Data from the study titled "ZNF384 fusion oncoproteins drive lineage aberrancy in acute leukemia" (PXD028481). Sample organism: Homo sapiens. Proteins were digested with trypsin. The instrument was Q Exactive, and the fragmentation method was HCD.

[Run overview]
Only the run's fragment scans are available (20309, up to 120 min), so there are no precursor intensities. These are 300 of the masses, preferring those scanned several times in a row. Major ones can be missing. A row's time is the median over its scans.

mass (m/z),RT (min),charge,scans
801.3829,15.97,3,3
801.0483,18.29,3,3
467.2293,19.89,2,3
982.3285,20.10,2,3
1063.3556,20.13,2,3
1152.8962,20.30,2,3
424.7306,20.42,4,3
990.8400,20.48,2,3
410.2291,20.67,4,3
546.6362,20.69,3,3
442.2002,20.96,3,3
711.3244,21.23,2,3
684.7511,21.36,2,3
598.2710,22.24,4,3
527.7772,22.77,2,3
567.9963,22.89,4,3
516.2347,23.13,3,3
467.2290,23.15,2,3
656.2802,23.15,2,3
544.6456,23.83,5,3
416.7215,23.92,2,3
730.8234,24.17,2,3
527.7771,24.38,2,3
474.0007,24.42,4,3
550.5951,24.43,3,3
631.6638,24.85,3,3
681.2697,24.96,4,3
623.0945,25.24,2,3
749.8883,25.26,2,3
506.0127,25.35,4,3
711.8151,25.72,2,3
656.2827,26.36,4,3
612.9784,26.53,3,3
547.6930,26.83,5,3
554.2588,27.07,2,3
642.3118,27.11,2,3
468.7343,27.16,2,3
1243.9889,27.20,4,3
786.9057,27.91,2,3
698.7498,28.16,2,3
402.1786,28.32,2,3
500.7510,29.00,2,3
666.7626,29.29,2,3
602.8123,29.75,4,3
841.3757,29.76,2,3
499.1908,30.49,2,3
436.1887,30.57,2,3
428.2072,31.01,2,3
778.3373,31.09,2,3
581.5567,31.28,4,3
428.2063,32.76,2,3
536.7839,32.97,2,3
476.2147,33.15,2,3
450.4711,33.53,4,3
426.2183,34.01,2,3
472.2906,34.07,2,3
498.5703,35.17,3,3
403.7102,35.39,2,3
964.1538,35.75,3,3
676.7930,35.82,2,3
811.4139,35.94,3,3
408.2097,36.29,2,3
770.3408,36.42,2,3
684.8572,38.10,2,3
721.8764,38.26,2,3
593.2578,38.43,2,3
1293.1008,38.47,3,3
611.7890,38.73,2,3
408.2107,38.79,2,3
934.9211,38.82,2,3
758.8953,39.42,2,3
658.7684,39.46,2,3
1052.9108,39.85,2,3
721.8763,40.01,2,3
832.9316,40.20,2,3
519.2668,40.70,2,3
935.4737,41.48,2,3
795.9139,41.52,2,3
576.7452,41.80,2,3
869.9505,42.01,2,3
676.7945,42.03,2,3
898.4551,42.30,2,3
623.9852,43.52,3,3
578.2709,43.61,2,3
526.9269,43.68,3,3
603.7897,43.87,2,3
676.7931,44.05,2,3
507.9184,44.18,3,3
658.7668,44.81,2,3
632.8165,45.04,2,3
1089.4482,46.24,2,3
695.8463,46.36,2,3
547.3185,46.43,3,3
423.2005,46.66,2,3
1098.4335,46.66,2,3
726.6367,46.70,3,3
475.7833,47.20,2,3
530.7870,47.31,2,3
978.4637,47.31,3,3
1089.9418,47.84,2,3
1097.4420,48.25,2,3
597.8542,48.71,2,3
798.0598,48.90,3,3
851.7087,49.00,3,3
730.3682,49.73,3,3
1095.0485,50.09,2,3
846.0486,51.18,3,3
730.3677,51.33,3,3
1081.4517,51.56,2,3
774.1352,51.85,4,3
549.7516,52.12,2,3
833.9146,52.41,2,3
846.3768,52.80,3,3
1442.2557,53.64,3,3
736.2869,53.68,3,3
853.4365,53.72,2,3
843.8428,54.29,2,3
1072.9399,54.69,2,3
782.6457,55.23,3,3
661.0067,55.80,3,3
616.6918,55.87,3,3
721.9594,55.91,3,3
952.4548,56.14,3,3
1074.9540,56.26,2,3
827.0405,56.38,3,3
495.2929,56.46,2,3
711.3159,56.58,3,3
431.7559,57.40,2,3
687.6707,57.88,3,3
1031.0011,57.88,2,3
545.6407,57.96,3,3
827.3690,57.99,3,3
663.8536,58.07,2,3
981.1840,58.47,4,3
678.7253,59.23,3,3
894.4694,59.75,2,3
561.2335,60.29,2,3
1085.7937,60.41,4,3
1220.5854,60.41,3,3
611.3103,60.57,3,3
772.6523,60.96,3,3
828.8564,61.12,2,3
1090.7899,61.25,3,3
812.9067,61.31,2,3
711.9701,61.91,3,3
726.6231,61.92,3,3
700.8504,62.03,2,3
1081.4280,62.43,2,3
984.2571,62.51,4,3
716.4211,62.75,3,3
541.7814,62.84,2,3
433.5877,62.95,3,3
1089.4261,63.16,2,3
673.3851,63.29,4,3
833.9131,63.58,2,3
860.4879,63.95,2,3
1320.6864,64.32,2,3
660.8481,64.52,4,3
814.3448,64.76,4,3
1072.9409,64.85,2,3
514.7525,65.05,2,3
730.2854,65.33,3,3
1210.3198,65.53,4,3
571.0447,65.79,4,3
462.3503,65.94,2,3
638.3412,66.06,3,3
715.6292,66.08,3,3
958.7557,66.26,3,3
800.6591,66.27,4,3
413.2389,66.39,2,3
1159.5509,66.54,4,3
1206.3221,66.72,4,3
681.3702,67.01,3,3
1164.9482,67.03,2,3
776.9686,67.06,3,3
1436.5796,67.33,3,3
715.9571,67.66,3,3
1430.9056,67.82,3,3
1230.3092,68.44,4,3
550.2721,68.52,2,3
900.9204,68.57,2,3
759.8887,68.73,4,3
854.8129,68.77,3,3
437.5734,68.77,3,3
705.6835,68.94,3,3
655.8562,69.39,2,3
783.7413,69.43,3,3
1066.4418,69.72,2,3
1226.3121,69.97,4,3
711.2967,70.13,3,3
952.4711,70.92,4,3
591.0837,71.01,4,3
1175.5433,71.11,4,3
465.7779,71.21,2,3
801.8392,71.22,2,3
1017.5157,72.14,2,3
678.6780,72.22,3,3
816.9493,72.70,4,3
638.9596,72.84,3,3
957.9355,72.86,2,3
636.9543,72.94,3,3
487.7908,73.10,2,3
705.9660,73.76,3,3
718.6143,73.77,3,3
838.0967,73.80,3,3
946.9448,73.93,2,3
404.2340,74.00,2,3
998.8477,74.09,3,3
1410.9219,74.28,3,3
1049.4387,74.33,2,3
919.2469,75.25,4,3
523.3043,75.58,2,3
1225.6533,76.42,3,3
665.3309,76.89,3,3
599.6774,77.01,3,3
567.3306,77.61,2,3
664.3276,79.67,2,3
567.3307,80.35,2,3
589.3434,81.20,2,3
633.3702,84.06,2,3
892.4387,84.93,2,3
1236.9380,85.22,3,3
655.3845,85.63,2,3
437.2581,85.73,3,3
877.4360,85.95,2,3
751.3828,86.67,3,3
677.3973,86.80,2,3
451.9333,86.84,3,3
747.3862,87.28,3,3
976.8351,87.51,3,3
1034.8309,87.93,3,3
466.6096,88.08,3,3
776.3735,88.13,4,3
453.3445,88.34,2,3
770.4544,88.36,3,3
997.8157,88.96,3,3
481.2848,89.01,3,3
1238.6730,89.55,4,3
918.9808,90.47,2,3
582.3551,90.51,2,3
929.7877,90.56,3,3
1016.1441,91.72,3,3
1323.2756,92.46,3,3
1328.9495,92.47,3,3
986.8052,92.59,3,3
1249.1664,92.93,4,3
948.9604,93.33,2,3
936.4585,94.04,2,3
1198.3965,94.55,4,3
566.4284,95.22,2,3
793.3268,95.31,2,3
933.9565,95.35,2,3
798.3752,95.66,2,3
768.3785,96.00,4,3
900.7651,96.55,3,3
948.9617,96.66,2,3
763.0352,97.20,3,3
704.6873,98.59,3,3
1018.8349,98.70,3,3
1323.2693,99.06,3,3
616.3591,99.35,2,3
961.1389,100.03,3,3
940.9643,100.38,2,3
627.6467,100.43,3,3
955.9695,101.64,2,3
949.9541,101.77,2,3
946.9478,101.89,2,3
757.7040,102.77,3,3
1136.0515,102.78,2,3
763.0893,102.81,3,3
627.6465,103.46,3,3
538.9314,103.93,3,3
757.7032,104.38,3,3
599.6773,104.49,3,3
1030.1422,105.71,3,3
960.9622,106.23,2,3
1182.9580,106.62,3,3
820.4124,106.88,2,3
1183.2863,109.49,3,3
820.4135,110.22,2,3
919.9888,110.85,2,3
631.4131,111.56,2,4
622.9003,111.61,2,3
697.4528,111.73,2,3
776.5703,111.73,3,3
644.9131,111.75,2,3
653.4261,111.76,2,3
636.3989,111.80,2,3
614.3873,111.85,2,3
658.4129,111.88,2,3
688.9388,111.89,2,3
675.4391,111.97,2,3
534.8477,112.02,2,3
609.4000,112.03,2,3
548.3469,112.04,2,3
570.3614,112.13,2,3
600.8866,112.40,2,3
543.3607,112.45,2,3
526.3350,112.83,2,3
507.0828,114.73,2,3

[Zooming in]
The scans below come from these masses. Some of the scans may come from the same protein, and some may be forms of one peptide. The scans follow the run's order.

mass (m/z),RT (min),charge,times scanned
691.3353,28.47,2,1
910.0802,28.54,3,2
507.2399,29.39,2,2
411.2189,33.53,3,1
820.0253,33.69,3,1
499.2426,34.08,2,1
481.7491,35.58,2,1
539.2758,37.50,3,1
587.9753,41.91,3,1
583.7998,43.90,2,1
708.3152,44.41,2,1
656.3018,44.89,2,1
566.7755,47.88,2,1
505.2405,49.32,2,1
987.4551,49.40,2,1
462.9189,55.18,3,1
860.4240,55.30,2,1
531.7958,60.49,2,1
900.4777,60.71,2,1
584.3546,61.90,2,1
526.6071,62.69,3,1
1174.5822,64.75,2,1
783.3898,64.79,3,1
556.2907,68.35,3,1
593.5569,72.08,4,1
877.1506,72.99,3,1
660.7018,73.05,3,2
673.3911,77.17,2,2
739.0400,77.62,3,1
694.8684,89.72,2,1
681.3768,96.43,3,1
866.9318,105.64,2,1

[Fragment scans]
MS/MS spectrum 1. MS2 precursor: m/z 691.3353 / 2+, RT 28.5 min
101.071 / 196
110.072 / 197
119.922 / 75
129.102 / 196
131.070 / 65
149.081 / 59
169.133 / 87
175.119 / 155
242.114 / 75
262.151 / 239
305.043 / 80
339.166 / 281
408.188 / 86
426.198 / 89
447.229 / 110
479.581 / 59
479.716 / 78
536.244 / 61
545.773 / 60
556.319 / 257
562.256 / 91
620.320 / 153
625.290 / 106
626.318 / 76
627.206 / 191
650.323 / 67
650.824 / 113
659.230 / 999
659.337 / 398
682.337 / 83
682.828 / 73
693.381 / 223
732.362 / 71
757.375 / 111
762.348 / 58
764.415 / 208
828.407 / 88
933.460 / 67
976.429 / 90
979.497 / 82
Candidates:
  [-17.0265]-QVQSQAHGLQM[+15.9949]R	99%
Protein: Structural maintenance of chromosomes protein 1A (SMC1A, Q14683)
Peak assignments: 175.119 y1, 620.320 y5, 757.375 y6, 828.407 y7, 339.166 b3, 426.198 b4, 625.290 b6, 762.348 b7, 556.319 y5-CH4SO, 693.381 y6-CH4SO, 764.415 y7-CH4SO, 408.188 b4-H2O, 536.244 b5-H2O, 659.337 p-CH4SO++, 682.337 p-H2O++, 682.828 p-NH3++, 101.071 immonium Q, 110.072 immonium H

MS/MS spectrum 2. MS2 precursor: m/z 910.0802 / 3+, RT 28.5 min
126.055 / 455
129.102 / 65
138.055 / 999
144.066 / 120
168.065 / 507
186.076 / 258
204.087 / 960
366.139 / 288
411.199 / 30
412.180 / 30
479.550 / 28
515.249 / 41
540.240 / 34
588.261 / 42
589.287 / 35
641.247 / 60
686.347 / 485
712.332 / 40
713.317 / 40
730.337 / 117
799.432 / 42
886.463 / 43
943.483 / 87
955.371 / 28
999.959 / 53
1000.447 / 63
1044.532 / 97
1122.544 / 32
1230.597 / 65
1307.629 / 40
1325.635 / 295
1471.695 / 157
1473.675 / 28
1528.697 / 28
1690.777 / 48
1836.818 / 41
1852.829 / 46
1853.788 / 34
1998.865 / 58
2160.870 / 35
Candidates:
  AAKEDSQPGEQNDQGETGSLPGQQEK	90%
Protein: Zinc finger and BTB domain-containing protein 40 (ZBTB40, Q9NUA8)
Peak assignments: 686.347 y6, 799.432 y7, 886.463 y8, 943.483 y9, 1044.532 y10, 1230.597 y12, 1473.675 y14, 999.959 y19++, 515.249 b5, 730.337 b7, 129.102 y1-H2O, 712.332 b7-H2O, 713.317 b7-NH3, 411.199 internal-PGQQ, 412.180 internal-QPGE, 540.240 internal-PGQQE

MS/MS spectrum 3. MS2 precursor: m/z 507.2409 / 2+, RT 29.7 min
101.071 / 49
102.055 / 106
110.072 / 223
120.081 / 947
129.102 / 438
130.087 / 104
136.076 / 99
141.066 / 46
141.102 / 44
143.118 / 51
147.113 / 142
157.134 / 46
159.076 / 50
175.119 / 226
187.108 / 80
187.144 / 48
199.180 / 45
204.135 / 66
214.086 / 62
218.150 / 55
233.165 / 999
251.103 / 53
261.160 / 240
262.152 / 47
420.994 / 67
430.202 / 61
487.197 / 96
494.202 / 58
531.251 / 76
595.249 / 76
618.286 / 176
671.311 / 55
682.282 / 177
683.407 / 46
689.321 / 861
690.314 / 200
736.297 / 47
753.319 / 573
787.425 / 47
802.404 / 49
Candidates:
  FIASTGM[+15.9949]DR	99%
Protein: Pre-mRNA-processing factor 19 (PRPF19, Q9UMS4)
Peak assignments: 175.119 y1, 494.202 y4, 595.249 y5, 682.282 y6, 753.319 y7, 261.160 b2, 430.202 y4-CH4SO, 531.251 y5-CH4SO, 618.286 y6-CH4SO, 689.321 y7-CH4SO, 736.297 y7-NH3, 802.404 y8-CH4SO, 233.165 a2, 141.066 internal-AS-H2O, 159.076 internal-AS, 120.081 immonium F

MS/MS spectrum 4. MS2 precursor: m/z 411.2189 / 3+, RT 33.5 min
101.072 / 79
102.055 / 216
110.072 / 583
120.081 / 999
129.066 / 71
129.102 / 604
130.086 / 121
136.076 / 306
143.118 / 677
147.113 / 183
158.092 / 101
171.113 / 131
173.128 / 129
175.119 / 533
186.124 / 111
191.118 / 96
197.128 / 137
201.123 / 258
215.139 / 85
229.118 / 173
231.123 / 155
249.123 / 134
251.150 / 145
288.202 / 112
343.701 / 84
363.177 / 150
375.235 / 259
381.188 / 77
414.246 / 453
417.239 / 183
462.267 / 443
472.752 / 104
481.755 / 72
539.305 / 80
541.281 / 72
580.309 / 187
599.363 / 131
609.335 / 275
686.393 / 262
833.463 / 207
Candidates:
  DKHLEFSSLR	98%
Protein: Histone acetyltransferase p300 (EP300, Q09472)
Peak assignments: 175.119 y1, 288.202 y2, 375.235 y3, 462.267 y4, 609.335 y5, 381.188 b3, 158.092 y1-NH3, 363.177 b3-H2O, 173.128 internal-SL-CO, 201.123 internal-SL, 251.150 internal-HL, 102.055 immonium E, 110.072 immonium H, 120.081 immonium F
Apparently also in the isolation window: GIVEFSGKPAAR [z=3] - 171.113 b2, 414.246 y4, 599.363 y6, 686.393 y7, 833.463 y8

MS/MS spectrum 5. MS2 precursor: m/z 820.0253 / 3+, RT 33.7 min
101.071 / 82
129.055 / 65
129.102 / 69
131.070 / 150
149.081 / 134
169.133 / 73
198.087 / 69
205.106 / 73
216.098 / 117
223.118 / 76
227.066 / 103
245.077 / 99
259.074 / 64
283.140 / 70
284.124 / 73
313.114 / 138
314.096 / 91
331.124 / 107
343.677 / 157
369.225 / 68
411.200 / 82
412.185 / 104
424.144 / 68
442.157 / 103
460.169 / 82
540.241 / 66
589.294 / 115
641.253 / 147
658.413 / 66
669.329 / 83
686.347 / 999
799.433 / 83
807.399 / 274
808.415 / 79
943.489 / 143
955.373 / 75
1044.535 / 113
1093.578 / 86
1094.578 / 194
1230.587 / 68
Against scan 2, the neutral mass is about 270.16 Da lighter. Shared peaks include that scan's y6, y7, y9, y10 and y12. Shifted by that mass: that scan's b5 to 245.077 (b2 here), b7 to 460.169 (b4 here).
Candidates:
  EDSQPGEQNDQGETGSLPGQQEK	90%
Protein: Zinc finger and BTB domain-containing protein 40 (ZBTB40, Q9NUA8)
Peak assignments: 589.294 y5, 686.347 y6, 343.677 y6++, 799.433 y7, 943.489 y9, 1044.535 y10, 1230.587 y12, 245.077 b2, 460.169 b4, 129.102 y1-H2O, 669.329 y6-NH3, 227.066 b2-H2O, 314.096 b3-H2O, 442.157 b4-H2O, 198.087 internal-SQ-H2O, 216.098 internal-SQ, 283.140 internal-QPG, 284.124 internal-PGE, 313.114 internal-DSQ-H2O, 331.124 internal-DSQ, 411.200 internal-PGQQ, 412.185 internal-QPGE, 540.241 internal-PGQQE, 641.253 internal-PGEQND, 101.071 immonium Q

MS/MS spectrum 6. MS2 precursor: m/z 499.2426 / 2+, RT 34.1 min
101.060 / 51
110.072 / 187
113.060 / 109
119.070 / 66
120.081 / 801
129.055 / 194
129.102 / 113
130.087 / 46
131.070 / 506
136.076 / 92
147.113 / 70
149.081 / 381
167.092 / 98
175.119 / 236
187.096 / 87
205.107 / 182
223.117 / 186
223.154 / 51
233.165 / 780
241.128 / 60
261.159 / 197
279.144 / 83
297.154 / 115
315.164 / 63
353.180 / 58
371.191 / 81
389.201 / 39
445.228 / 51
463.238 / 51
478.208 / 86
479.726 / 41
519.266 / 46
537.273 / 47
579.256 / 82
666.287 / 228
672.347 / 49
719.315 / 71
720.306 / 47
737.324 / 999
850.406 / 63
Against scan 3, the neutral mass is about 16.00 Da lighter. The peaks in common include scan 3's b2 and y1. Shifted by that mass: scan 3's y4 to 478.208, y5 to 579.256, y6 to 666.287, y7 to 737.324.
Candidates:
  FIASTGMDR	99%
Protein: Pre-mRNA-processing factor 19 (PRPF19, Q9UMS4)
Peak assignments: 175.119 y1, 478.208 y4, 579.256 y5, 666.287 y6, 737.324 y7, 850.406 y8, 261.159 b2, 719.315 y7-H2O, 720.306 y7-NH3, 233.165 a2, 120.081 immonium F

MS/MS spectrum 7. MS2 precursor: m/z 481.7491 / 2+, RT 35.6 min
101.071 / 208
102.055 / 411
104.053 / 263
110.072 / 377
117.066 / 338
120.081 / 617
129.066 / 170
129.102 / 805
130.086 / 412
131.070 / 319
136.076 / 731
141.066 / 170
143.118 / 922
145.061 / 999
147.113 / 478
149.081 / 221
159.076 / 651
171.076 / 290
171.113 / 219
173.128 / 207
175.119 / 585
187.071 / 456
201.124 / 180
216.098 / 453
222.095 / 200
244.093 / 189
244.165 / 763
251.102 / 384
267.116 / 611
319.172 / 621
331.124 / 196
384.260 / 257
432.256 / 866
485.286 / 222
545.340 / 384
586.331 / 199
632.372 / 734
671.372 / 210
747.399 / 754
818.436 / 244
Candidates:
  SAGISDAVSR	60%
Protein: Golgin subfamily A member 4 (GOLGA4, Q13439), if the peptide is right
Peak assignments: 175.119 y1, 432.256 y4, 747.399 y7, 159.076 b2, 216.098 b3, 141.066 b2-H2O

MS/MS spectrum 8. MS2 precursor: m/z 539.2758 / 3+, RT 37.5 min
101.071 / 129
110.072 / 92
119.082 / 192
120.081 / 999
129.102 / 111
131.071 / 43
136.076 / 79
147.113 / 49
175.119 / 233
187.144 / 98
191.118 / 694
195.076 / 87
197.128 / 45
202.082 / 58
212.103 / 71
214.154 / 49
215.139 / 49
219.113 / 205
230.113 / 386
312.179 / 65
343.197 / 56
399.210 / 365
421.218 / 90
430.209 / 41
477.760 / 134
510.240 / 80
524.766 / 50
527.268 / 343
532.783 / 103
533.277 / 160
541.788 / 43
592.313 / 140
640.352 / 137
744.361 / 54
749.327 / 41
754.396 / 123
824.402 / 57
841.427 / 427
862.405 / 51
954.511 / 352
Candidates:
  QGYIHELIQTEER	90%
Protein: Intersectin-2 (ITSN2, Q9NZM3)
Peak assignments: 175.119 y1, 841.427 b7, 421.218 b7++, 954.511 b8, 477.760 b8++, 541.788 b9++, 592.313 b10++, 824.402 b7-NH3, 532.783 b9-H2O++, 101.071 a1, 533.277 p-H2O+++, 343.197 internal-IQT, 110.072 immonium H, 136.076 immonium Y

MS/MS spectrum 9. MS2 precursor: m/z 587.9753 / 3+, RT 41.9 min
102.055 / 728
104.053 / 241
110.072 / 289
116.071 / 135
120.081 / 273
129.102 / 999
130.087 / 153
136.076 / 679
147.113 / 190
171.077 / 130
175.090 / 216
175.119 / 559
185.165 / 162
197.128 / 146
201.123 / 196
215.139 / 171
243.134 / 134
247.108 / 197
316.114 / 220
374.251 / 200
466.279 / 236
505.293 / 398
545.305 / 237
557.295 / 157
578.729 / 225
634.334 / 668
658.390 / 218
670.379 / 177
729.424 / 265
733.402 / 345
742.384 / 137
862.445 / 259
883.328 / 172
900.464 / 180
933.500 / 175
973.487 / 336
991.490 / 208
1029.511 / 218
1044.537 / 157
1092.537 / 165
Candidates:
  KLEGELTEEVEMAKR	99%
Protein: Structural maintenance of chromosomes protein 1A (SMC1A, Q14683)
Peak assignments: 175.119 y1, 374.251 y3, 505.293 y4, 634.334 y5, 733.402 y6, 862.445 y7, 991.490 y8, 1092.537 y9, 557.295 b5, 670.379 b6, 900.464 b8, 1029.511 b9, 973.487 y8-H2O, 316.114 internal-EGE, 102.055 immonium E, 104.053 immonium M

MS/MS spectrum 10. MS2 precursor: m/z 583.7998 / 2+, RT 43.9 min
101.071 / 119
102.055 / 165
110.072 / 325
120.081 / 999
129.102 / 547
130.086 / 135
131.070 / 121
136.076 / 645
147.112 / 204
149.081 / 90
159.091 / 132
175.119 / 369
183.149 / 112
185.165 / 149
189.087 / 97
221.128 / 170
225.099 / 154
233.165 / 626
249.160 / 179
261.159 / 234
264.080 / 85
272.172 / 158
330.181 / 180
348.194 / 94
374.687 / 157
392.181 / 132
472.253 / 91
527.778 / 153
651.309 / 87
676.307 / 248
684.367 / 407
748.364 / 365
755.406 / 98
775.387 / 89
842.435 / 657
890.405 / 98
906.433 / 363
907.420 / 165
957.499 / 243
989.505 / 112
Candidates:
  IFSAPSM[+15.9949]LER	99%
Protein: Zinc finger and BTB domain-containing protein 40 (ZBTB40, Q9NUA8)
Peak assignments: 175.119 y1, 651.309 y5, 748.364 y6, 374.687 y6++, 906.433 y8, 261.159 b2, 348.194 b3, 684.367 y6-CH4SO, 755.406 y7-CH4SO, 842.435 y8-CH4SO, 989.505 y9-CH4SO, 330.181 b3-H2O, 233.165 a2, 102.055 immonium E, 120.081 immonium F

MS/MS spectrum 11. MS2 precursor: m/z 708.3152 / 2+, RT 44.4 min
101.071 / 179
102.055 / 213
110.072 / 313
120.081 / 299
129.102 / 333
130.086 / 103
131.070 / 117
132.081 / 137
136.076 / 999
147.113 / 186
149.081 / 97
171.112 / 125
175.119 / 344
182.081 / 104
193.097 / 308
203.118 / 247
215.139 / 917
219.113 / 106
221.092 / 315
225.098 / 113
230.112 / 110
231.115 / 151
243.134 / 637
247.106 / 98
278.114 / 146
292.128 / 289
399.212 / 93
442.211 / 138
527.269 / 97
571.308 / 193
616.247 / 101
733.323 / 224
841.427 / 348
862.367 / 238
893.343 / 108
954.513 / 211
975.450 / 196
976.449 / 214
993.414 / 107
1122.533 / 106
Candidates:
  LEYNYNSHNVY	60%
Protein: Green fluorescent protein (GFP, P42212, Aequorea victoria), if the peptide is right
Peak assignments: 182.081 y1, 733.323 y6, 243.134 b2, 993.414 y8-NH3, 215.139 a2, 102.055 immonium E, 110.072 immonium H, 136.076 immonium Y

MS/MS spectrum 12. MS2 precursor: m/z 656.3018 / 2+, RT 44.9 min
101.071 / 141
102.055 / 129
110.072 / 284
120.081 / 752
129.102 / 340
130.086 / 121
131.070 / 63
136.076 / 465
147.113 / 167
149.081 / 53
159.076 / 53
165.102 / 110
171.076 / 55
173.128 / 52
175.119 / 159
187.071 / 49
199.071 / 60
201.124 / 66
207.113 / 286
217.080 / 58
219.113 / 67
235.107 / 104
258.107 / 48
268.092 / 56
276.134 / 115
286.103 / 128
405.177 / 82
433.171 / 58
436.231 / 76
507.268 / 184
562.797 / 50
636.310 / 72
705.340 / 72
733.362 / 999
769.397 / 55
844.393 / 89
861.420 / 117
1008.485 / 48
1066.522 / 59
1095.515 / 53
Candidates:
  ESSFQPEAGFGR	99%
Protein: Homeobox protein Hox-B4 (HOXB4, P17483)
Peak assignments: 175.119 y1, 436.231 y4, 507.268 y5, 636.310 y6, 733.362 y7, 861.420 y8, 1008.485 y9, 1095.515 y10, 217.080 b2, 844.393 y8-NH3, 199.071 b2-H2O, 286.103 b3-H2O, 433.171 b4-H2O, 102.055 a1, 207.113 internal-SF-CO, 235.107 internal-SF, 258.107 internal-EAG, 276.134 internal-FQ, 405.177 internal-EAGF, 101.071 immonium Q, 120.081 immonium F

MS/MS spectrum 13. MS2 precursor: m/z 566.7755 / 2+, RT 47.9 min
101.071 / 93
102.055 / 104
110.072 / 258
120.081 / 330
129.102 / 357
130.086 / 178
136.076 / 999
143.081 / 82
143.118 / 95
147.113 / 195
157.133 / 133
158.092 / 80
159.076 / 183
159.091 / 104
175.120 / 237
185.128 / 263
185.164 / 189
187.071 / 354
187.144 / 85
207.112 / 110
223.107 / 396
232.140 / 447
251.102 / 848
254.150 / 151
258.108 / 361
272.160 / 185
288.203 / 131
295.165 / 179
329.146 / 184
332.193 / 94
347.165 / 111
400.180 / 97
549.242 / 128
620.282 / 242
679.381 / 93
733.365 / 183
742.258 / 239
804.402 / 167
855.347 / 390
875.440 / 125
Candidates:
  DAAAALAAMN[+0.9840]GR	99%
Protein: Nucleolysin TIAR (TIAL1, Q01085)
Peak assignments: 175.120 y1, 232.140 y2, 347.165 y3, 549.242 y5, 620.282 y6, 733.365 y7, 804.402 y8, 875.440 y9, 187.071 b2, 258.108 b3, 329.146 b4, 400.180 b5, 158.092 y1-NH3, 159.076 a2

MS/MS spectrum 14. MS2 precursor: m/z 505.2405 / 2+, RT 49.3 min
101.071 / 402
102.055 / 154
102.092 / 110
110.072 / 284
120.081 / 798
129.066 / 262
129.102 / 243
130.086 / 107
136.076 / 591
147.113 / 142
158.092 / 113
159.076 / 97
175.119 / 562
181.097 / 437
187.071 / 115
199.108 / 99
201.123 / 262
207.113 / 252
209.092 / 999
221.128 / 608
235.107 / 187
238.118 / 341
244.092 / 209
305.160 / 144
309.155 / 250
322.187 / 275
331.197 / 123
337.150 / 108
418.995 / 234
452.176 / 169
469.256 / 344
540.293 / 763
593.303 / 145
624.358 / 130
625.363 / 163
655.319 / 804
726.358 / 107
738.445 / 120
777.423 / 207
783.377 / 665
Candidates:
  EPGADAFFR	99%
Protein: Zinc finger and BTB domain-containing protein 40 (ZBTB40, Q9NUA8)
Peak assignments: 175.119 y1, 322.187 y2, 469.256 y3, 540.293 y4, 655.319 y5, 726.358 y6, 783.377 y7, 158.092 y1-NH3, 305.160 y2-NH3, 209.092 b2-H2O, 337.150 b4-H2O, 452.176 b5-H2O, 102.055 a1, 199.108 a2, 101.071 internal-GA-CO, 129.066 internal-GA, 159.076 internal-AD-CO, 187.071 internal-AD, 244.092 internal-GAD, 120.081 immonium F

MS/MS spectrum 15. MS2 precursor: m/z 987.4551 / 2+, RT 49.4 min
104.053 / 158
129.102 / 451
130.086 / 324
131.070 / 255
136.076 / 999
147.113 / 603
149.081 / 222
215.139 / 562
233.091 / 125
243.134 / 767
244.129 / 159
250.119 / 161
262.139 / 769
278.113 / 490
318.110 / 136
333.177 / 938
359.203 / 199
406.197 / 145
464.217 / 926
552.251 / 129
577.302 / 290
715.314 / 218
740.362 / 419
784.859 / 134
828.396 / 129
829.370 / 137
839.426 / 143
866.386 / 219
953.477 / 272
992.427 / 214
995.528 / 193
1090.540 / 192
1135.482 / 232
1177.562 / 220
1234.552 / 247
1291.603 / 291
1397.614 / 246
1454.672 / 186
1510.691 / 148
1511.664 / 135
Candidates:
  LEYNYNSHNVYIMADK	99%
Protein: Green fluorescent protein (GFP, P42212, Aequorea victoria)
Peak assignments: 147.113 y1, 262.139 y2, 333.177 y3, 464.217 y4, 577.302 y5, 740.362 y6, 839.426 y7, 953.477 y8, 1090.540 y9, 1177.562 y10, 1291.603 y11, 1454.672 y12, 784.859 y13++, 866.386 y14++, 243.134 b2, 406.197 b3, 1135.482 b9, 1234.552 b10, 1397.614 b11, 1510.691 b12, 129.102 y1-H2O, 130.086 y1-NH3, 244.129 y2-H2O, 215.139 a2, 250.119 internal-YN-CO, 278.113 internal-YN, 318.110 internal-MAD, 104.053 immonium M, 136.076 immonium Y

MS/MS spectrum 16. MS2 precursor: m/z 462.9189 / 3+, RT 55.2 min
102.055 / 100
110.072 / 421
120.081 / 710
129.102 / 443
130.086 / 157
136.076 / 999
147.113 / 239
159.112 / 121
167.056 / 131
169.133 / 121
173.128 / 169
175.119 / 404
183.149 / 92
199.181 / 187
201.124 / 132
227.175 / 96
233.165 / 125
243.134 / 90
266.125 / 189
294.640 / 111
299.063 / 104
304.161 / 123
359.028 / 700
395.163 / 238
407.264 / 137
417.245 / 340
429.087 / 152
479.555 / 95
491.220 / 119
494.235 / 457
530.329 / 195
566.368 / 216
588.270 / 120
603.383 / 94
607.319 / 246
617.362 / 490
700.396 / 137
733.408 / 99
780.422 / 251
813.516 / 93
Candidates:
  HQEVLYSLLER	99%
Protein: MAU2 chromatid cohesion factor homolog (MAU2, Q9Y6X3)
Peak assignments: 175.119 y1, 304.161 y2, 417.245 y3, 530.329 y4, 617.362 y5, 780.422 y6, 266.125 b2, 395.163 b3, 494.235 b4, 607.319 b5, 173.128 internal-SL-CO, 199.181 internal-LL-CO, 201.124 internal-SL, 227.175 internal-LL, 243.134 internal-LE, 102.055 immonium E, 110.072 immonium H, 136.076 immonium Y

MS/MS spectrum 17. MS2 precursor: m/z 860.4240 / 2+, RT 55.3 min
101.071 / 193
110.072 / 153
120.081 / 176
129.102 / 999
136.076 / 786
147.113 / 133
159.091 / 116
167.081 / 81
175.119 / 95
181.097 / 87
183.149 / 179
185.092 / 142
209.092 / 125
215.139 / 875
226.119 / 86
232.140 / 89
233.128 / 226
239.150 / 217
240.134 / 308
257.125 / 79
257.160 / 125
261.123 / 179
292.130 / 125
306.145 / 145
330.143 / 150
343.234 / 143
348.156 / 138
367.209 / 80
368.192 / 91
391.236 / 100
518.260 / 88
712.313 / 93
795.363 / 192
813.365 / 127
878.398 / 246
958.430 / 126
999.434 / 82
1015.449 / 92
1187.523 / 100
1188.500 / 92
Candidates:
  YPSYGLNYYQQKPV	80%
Protein: Kappa-casein (CSN3, P02668, Bos taurus), a common contaminant, if the peptide is right
Peak assignments: 215.139 y2, 343.234 y3, 261.123 b2, 348.156 b3, 795.363 b7, 958.430 b8, 330.143 b3-H2O, 233.128 a2, 518.260 internal-PSYGL, 101.071 immonium Q, 136.076 immonium Y

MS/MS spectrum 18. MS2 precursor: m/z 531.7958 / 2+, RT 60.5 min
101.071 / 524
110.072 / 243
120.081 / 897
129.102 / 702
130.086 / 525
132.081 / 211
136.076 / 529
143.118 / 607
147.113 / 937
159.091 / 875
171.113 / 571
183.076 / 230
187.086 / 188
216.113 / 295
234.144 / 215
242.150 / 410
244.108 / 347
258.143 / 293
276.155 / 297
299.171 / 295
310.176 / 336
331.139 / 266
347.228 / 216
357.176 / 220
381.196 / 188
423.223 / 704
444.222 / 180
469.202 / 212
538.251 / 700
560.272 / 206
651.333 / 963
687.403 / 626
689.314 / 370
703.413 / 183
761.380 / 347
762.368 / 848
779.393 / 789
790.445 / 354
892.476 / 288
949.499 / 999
Candidates:
  LGIQLDFEK	99%
Protein: Structural maintenance of chromosomes protein 1A (SMC1A, Q14683)
Peak assignments: 147.113 y1, 276.155 y2, 423.223 y3, 538.251 y4, 651.333 y5, 779.393 y6, 892.476 y7, 949.499 y8, 171.113 b2, 129.102 y1-H2O, 130.086 y1-NH3, 258.143 y2-H2O, 761.380 y6-H2O, 762.368 y6-NH3, 381.196 y6-H2O++, 143.118 a2, 242.150 internal-IQ, 299.171 internal-GIQ, 357.176 internal-QLD, 101.071 immonium Q, 120.081 immonium F

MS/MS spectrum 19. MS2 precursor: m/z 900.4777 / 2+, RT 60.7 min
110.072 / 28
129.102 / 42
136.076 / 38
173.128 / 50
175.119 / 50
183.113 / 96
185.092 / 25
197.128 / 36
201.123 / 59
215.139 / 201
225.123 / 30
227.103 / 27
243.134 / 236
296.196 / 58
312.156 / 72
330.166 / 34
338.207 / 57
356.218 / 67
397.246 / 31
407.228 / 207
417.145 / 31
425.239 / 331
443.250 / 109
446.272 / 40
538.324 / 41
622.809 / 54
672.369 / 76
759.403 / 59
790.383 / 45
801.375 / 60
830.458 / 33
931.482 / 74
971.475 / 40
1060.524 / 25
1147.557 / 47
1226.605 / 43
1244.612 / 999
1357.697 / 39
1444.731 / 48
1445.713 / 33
Candidates:
  EILSIPSETASPEASLR	99%
Protein: Zinc finger and BTB domain-containing protein 40 (ZBTB40, Q9NUA8)
Peak assignments: 175.119 y1, 446.272 y4, 672.369 y6, 759.403 y7, 931.482 y9, 1060.524 y10, 1147.557 y11, 1244.612 y12, 622.809 y12++, 1357.697 y13, 1444.731 y14, 243.134 b2, 356.218 b3, 443.250 b4, 1226.605 y12-H2O, 225.123 b2-H2O, 338.207 b3-H2O, 425.239 b4-H2O, 538.324 b5-H2O, 215.139 a2, 173.128 internal-LS-CO, 183.113 internal-LS-H2O, 185.092 internal-PS, 201.123 internal-LS, 227.103 internal-PE

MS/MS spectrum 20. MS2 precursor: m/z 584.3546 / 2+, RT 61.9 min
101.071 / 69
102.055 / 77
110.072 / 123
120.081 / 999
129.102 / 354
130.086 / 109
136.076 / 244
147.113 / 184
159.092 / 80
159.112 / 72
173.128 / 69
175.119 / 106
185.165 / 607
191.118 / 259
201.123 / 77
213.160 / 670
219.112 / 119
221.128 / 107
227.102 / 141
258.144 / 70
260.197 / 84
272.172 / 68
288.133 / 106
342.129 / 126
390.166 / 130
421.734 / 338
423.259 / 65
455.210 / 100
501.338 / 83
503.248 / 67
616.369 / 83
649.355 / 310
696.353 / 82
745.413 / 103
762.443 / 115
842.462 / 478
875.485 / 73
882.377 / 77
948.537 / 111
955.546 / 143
Candidates:
  IVLPEDLQLK	99%
Protein: E3 ubiquitin-protein ligase FANCL (FANCL, Q9NW38)
Peak assignments: 147.113 y1, 260.197 y2, 501.338 y4, 616.369 y5, 745.413 y6, 842.462 y7, 421.734 y7++, 955.546 y8, 213.160 b2, 129.102 y1-H2O, 130.086 y1-NH3, 649.355 b6-H2O, 762.443 b7-H2O, 185.165 a2, 227.102 internal-PE, 342.129 internal-PED, 455.210 internal-LPED, 696.353 internal-PEDLQL, 101.071 immonium Q, 102.055 immonium E

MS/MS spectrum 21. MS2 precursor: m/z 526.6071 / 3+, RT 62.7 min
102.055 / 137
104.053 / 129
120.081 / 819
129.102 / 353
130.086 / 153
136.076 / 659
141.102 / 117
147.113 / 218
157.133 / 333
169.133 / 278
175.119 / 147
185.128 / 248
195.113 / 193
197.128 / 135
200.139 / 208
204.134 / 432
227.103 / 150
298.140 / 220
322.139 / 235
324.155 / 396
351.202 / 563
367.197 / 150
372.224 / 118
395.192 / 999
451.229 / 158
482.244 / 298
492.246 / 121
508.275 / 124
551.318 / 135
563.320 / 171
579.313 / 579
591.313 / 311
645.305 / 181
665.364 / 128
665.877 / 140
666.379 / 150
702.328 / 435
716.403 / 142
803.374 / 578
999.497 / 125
Candidates:
  IAPPEAPVTGYMFGK	99%
Protein: Poly [ADP-ribose] polymerase 1 (PARP1, P09874)
Peak assignments: 147.113 y1, 204.134 y2, 351.202 y3, 482.244 y4, 645.305 y5, 702.328 y6, 803.374 y7, 999.497 y9, 185.128 b2, 508.275 b5, 579.313 b6, 129.102 y1-H2O, 130.086 y1-NH3, 157.133 a2, 551.318 a6, 169.133 internal-PV-CO, 195.113 internal-PP, 197.128 internal-PV, 227.103 internal-PE, 298.140 internal-PEA, 322.139 internal-TGY, 324.155 internal-PPE, 395.192 internal-APPE, 492.246 internal-PPEAP, 591.313 internal-PPEAPV, 102.055 immonium E, 104.053 immonium M, 120.081 immonium F, 136.076 immonium Y

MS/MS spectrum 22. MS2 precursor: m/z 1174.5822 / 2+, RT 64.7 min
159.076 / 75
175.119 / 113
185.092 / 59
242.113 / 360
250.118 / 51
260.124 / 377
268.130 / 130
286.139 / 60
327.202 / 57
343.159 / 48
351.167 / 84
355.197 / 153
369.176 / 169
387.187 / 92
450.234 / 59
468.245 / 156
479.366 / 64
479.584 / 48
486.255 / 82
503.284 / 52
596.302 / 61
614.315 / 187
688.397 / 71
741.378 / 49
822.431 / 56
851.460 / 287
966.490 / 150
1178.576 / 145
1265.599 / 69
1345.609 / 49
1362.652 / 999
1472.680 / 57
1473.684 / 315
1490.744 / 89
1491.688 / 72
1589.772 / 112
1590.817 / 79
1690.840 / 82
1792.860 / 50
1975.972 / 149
Candidates:
  SATLPSTTVQPSPDDYGTELLR	99%
Protein: Zinc finger and BTB domain-containing protein 40 (ZBTB40, Q9NUA8)
Peak assignments: 175.119 y1, 688.397 y6, 851.460 y7, 966.490 y8, 1178.576 y10, 1265.599 y11, 1362.652 y12, 1589.772 y14, 1690.840 y15, 1975.972 y18, 159.076 b2, 260.124 b3, 1473.684 y13-NH3, 242.113 b3-H2O, 355.197 b4-H2O, 741.378 b8-H2O, 185.092 internal-PS, 268.130 internal-PST-H2O, 286.139 internal-PST, 387.187 internal-PSTT, 486.255 internal-PSTTV, 614.315 internal-PSTTVQ

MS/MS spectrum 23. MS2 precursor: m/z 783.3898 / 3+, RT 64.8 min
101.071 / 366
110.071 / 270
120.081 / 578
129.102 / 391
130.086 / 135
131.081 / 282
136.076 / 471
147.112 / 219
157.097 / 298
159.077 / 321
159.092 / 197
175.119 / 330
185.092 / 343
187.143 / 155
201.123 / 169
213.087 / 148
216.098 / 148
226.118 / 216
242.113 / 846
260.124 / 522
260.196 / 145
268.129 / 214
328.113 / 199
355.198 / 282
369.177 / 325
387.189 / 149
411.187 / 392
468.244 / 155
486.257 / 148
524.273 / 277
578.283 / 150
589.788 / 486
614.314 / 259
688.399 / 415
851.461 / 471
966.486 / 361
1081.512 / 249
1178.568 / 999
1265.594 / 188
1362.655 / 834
Same neutral mass as scan 22, in a different charge state and at about the same time. The peaks in common include that scan's b3, y1, y6, y7, y8, y10, y11 and y12.
Candidates:
  SATLPSTTVQPSPDDYGTELLR	90%
Protein: Zinc finger and BTB domain-containing protein 40 (ZBTB40, Q9NUA8)
Peak assignments: 175.119 y1, 688.399 y6, 851.461 y7, 966.486 y8, 1081.512 y9, 1178.568 y10, 589.788 y10++, 1265.594 y11, 1362.655 y12, 159.077 b2, 260.124 b3, 242.113 b3-H2O, 355.198 b4-H2O, 131.081 a2, 157.097 internal-PS-CO, 185.092 internal-PS, 201.123 internal-TV, 213.087 internal-PD, 226.118 internal-QP, 328.113 internal-PDD, 387.189 internal-PSTT, 486.257 internal-PSTTV, 614.314 internal-PSTTVQ, 101.071 immonium Q, 136.076 immonium Y

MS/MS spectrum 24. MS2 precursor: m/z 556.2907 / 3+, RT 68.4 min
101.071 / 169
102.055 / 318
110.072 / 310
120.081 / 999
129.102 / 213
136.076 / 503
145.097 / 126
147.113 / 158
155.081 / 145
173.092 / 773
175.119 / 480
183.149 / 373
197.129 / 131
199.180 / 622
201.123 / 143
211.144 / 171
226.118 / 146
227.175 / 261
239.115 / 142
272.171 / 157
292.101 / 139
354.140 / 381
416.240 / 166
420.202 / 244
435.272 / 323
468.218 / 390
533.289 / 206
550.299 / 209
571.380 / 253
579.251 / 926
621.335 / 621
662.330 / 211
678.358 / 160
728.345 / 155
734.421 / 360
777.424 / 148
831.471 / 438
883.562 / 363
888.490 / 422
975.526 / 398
Candidates:
  HTDPQISGPLADLFR	99%
Protein: Sex comb on midleg-like protein 2 (SCML2, Q9UQR0)
Peak assignments: 175.119 y1, 435.272 y3, 550.299 y4, 621.335 y5, 734.421 y6, 831.471 y7, 416.240 y7++, 888.490 y8, 975.526 y9, 239.115 b2, 354.140 b3, 579.251 b5, 155.081 internal-GP, 183.149 internal-PL-CO, 201.123 internal-IS, 211.144 internal-PL, 226.118 internal-PQ, 101.071 immonium Q, 110.072 immonium H, 120.081 immonium F
Apparently also in the isolation window: TPLSEAEFEEIMNR [z=3] - 420.202 y3, 533.289 y4, 662.330 y5, 728.345 b7

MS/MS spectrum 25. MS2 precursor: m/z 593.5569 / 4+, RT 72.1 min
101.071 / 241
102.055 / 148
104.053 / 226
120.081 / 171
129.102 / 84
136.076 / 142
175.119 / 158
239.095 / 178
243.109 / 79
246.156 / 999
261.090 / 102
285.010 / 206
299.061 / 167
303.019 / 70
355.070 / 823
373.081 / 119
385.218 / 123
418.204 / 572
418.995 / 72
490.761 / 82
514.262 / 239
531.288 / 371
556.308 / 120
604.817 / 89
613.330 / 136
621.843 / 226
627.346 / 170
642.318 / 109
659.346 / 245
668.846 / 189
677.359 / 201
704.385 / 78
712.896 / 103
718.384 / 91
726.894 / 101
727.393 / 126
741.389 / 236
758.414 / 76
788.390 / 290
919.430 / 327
Candidates:
  RIDEINKELNQVMEQLGDAR	99%
Protein: Structural maintenance of chromosomes protein 1A (SMC1A, Q14683)
Peak assignments: 175.119 y1, 246.156 y2, 418.204 y4, 531.288 y5, 659.346 y6, 788.390 y7, 919.430 y8, 385.218 b3, 514.262 b4, 627.346 b5, 741.389 b6, 556.308 b9++, 613.330 b10++, 677.359 b11++, 726.894 b12++, 642.318 y6-NH3, 490.761 b8-H2O++, 604.817 b10-NH3++, 668.846 b11-NH3++, 718.384 b12-NH3++, 243.109 internal-NQ, 261.090 internal-ME, 101.071 immonium Q, 102.055 immonium E, 104.053 immonium M, 727.393 b12++ 13C

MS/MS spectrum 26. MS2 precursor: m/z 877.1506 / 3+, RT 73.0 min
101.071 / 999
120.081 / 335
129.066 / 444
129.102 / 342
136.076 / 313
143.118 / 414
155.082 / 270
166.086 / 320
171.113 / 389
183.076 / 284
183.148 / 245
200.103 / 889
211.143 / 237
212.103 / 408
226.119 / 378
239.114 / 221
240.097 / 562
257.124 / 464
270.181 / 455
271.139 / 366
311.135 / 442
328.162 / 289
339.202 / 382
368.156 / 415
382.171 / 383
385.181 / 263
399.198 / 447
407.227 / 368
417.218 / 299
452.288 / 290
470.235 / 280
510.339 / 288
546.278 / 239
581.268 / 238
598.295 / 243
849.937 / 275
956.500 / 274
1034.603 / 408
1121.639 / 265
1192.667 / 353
Candidates:
  AVVM[+15.9949]PLQLIQEQAASPNAEIHILK	90%
Protein: Kinesin-like protein KIF22 (KIF22, Q14807)
Peak assignments: 510.339 y4, 1034.603 y9, 1121.639 y10, 1192.667 y11, 171.113 b2, 270.181 b3, 417.218 b4, 129.102 y1-H2O, 143.118 a2, 101.071 immonium Q

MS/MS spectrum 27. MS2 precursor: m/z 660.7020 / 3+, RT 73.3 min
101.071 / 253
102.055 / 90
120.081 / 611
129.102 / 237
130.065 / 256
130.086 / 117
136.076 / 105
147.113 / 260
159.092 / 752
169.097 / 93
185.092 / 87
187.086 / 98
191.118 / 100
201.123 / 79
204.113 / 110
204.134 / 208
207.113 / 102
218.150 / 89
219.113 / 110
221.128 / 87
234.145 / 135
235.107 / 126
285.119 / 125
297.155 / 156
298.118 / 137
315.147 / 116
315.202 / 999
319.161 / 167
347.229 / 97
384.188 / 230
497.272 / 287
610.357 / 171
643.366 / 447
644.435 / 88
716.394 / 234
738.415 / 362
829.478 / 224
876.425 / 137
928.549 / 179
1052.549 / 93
Candidates:
  SPAQILQWQVLSNTVPAK	99%
Protein: Kappa-casein (CSN3, P02668, Bos taurus), a common contaminant
Peak assignments: 147.113 y1, 218.150 y2, 315.202 y3, 716.394 y7, 829.478 y8, 928.549 y9, 185.092 b2, 384.188 b4, 497.272 b5, 610.357 b6, 738.415 b7, 1052.549 b9, 129.102 y1-H2O, 130.086 y1-NH3, 201.123 y2-NH3, 169.097 internal-PA, 297.155 internal-PAQ, 315.147 internal-QW, 101.071 immonium Q, 159.092 immonium W

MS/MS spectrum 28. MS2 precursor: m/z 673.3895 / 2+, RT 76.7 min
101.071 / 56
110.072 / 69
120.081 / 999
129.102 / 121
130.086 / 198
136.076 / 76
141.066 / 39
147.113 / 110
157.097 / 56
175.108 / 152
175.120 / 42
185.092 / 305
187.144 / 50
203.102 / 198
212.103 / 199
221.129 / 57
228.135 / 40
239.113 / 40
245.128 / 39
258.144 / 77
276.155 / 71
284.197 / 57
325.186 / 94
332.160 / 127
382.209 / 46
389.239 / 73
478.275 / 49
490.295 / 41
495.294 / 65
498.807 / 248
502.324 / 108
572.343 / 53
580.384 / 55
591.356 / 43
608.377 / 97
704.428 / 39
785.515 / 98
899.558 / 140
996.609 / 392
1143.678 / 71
Candidates:
  TTFPNLGLLLEK	99%
Protein: Zinc finger and BTB domain-containing protein 40 (ZBTB40, Q9NUA8)
Peak assignments: 147.113 y1, 276.155 y2, 389.239 y3, 502.324 y4, 785.515 y7, 899.558 y8, 996.609 y9, 498.807 y9++, 1143.678 y10, 572.343 y10++, 203.102 b2, 129.102 y1-H2O, 130.086 y1-NH3, 258.144 y2-H2O, 490.295 y9-NH3++, 185.092 b2-H2O, 332.160 b3-H2O, 175.108 a2, 212.103 internal-PN, 228.135 internal-NL, 245.128 internal-FP, 284.197 internal-LGL, 325.186 internal-PNL, 382.209 internal-PNLG, 495.294 internal-PNLGL, 608.377 internal-PNLGLL, 120.081 immonium F

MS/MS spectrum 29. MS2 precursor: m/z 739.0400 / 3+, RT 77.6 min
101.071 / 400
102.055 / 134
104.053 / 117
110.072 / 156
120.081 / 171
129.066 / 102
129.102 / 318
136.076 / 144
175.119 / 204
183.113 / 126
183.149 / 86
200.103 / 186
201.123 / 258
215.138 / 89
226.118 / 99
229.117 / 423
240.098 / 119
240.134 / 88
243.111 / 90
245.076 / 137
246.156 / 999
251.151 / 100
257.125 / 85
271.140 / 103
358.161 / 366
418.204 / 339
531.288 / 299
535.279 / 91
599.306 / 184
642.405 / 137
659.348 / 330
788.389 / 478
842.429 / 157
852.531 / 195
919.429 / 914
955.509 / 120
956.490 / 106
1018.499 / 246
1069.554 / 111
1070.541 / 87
Against scan 25, the neutral mass is about 156.10 Da lighter. The peaks in common include that scan's y1, y2, y4, y5, y6, y7 and y8. Shifted by that mass, divided by the ion's charge: that scan's b3 to 229.117 (b2 here), b4 to 358.161 (b3 here), b10++ to 535.279 (b9++ here), b11++ to 599.306 (b10++ here).
Candidates:
  IDEINKELNQVMEQLGDAR	99%
Protein: Structural maintenance of chromosomes protein 1A (SMC1A, Q14683)
Peak assignments: 175.119 y1, 246.156 y2, 418.204 y4, 531.288 y5, 659.348 y6, 788.389 y7, 919.429 y8, 1018.499 y9, 229.117 b2, 358.161 b3, 842.429 b7, 955.509 b8, 1069.554 b9, 535.279 b9++, 599.306 b10++, 201.123 a2, 243.111 internal-NQ, 245.076 internal-DE, 101.071 immonium Q, 102.055 immonium E, 104.053 immonium M

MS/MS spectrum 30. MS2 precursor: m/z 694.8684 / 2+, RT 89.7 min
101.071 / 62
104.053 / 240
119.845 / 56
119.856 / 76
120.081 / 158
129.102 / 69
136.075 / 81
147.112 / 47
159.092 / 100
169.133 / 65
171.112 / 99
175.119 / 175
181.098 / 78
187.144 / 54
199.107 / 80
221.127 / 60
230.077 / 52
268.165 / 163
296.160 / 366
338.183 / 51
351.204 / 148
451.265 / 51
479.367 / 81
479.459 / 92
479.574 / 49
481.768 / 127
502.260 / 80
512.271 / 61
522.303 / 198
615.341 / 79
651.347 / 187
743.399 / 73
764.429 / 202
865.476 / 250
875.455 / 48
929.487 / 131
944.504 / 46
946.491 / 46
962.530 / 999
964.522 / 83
Candidates:
  [-17.0265]-QALMPTLEALYR	99%
Protein: Histone acetyltransferase p300 (EP300, Q09472) (or a close relative)
Peak assignments: 175.119 y1, 338.183 y2, 451.265 y3, 522.303 y4, 651.347 y5, 764.429 y6, 865.476 y7, 962.530 y8, 481.768 y8++, 296.160 b3, 268.165 a3, 171.112 internal-PT-CO, 181.098 internal-PT-H2O, 199.107 internal-PT, 512.271 internal-PTLEA, 101.071 immonium Q, 104.053 immonium M, 136.075 immonium Y
Apparently also in the isolation window: DNTQLLINQLWQLPTER [z=3] - 230.077 b2, 502.260 y4, 615.341 y5, 743.399 y6, 929.487 y7

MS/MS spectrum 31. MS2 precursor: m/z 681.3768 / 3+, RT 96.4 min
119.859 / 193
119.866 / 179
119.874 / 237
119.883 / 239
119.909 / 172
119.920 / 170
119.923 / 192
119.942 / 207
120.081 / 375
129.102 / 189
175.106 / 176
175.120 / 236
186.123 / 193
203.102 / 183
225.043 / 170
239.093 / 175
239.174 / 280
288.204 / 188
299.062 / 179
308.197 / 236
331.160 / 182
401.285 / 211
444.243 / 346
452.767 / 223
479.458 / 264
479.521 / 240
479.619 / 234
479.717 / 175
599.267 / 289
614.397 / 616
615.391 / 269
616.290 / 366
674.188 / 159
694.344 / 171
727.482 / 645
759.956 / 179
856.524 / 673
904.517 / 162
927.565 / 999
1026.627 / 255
Candidates:
  TTAENVLEASVAEINVLIR	99%
Protein: Zinc finger and BTB domain-containing protein 12 (ZBTB12, Q9Y330)
Peak assignments: 175.120 y1, 288.204 y2, 401.285 y3, 614.397 y5, 727.482 y6, 856.524 y7, 927.565 y8, 1026.627 y9, 203.102 b2, 616.290 b6, 599.267 b6-NH3, 175.106 a2

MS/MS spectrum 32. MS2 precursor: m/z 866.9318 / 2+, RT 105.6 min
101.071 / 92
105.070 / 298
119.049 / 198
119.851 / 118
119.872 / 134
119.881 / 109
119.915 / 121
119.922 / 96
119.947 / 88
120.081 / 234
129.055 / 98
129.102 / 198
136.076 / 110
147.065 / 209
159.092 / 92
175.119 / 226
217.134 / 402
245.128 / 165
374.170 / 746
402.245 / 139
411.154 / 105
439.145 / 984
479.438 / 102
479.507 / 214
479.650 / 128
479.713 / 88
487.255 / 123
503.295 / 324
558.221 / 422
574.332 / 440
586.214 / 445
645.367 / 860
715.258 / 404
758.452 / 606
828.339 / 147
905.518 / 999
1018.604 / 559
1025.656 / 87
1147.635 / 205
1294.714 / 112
Candidates:
  [-17.0265]-QDDPFELFIAATNIR	98%
Protein: RNA cytidine acetyltransferase (NAT10, Q9H0A0)
Peak assignments: 175.119 y1, 402.245 y3, 503.295 y4, 574.332 y5, 645.367 y6, 758.452 y7, 905.518 y8, 1018.604 y9, 1294.714 y11, 439.145 b4, 586.214 b5, 715.258 b6, 828.339 b7, 411.154 a4, 558.221 a5, 217.134 internal-PF-CO, 245.128 internal-PF, 374.170 internal-PFE, 487.255 internal-PFEL, 101.071 immonium Q, 120.081 immonium F

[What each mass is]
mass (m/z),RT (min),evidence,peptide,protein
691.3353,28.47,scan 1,[-17.0265]-QVQSQAHGLQM[+15.9949]R,SMC1A
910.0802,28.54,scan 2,AAKEDSQPGEQNDQGETGSLPGQQEK,ZBTB40
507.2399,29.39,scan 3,FIASTGM[+15.9949]DR,PRPF19
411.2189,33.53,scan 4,DKHLEFSSLR,EP300
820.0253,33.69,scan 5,EDSQPGEQNDQGETGSLPGQQEK,ZBTB40
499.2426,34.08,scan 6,FIASTGMDR,PRPF19
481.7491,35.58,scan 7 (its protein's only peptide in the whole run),SAGISDAVSR (uncertain),"GOLGA4, if the peptide is right (rests on one peptide)"
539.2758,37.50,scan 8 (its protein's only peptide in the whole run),QGYIHELIQTEER,ITSN2 (rests on one peptide)
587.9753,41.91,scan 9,KLEGELTEEVEMAKR,SMC1A
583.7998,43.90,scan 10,IFSAPSM[+15.9949]LER,ZBTB40
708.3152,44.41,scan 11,LEYNYNSHNVY (uncertain),"GFP, if the peptide is right"
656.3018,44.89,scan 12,ESSFQPEAGFGR,HOXB4
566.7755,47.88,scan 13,DAAAALAAMN[+0.9840]GR,TIAL1
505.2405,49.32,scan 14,EPGADAFFR,ZBTB40
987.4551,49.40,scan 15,LEYNYNSHNVYIMADK,GFP
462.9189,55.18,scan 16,HQEVLYSLLER,MAU2
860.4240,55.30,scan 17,YPSYGLNYYQQKPV (uncertain),"CSN3 of Bos taurus, a contaminant, if the peptide is right"
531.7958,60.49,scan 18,LGIQLDFEK,SMC1A
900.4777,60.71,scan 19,EILSIPSETASPEASLR,ZBTB40
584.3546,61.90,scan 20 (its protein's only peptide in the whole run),IVLPEDLQLK,FANCL (rests on one peptide)
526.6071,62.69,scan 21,IAPPEAPVTGYMFGK,PARP1
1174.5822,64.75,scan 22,SATLPSTTVQPSPDDYGTELLR,ZBTB40
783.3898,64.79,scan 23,SATLPSTTVQPSPDDYGTELLR,ZBTB40
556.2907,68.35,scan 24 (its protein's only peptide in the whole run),HTDPQISGPLADLFR,SCML2 (rests on one peptide)
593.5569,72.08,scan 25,RIDEINKELNQVMEQLGDAR,SMC1A
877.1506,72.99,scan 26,AVVM[+15.9949]PLQLIQEQAASPNAEIHILK,KIF22
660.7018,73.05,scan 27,SPAQILQWQVLSNTVPAK,"CSN3 of Bos taurus, a contaminant"
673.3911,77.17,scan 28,TTFPNLGLLLEK,ZBTB40
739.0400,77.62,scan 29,IDEINKELNQVMEQLGDAR,SMC1A
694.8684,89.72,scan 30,[-17.0265]-QALMPTLEALYR,EP300 (or a close relative)
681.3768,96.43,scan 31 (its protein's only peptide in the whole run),TTAENVLEASVAEINVLIR,ZBTB12 (rests on one peptide)
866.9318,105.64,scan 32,[-17.0265]-QDDPFELFIAATNIR,NAT10

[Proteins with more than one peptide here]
- Scans 1, 9, 18, 25 and 29: 5 peptides of Structural maintenance of chromosomes protein 1A (SMC1A, Q14683). These scans cover residues 454-488, 700-711 and 817-825 of its 1233 residues.
- Scans 2, 5, 10, 14, 19, 22, 23 and 28: 7 peptides of Zinc finger and BTB domain-containing protein 40 (ZBTB40, Q9NUA8). These scans cover residues 431-442, 446-467, 557-565, 611-627, 698-723 and 986-995 of its 1239 residues.
- Scans 4 and 30: 2 peptides of Histone acetyltransferase p300 (EP300, Q09472). These scans cover residues 1056-1067 and 1636-1645 of its 2414 residues. 1 of the peptides could also come from a close relative.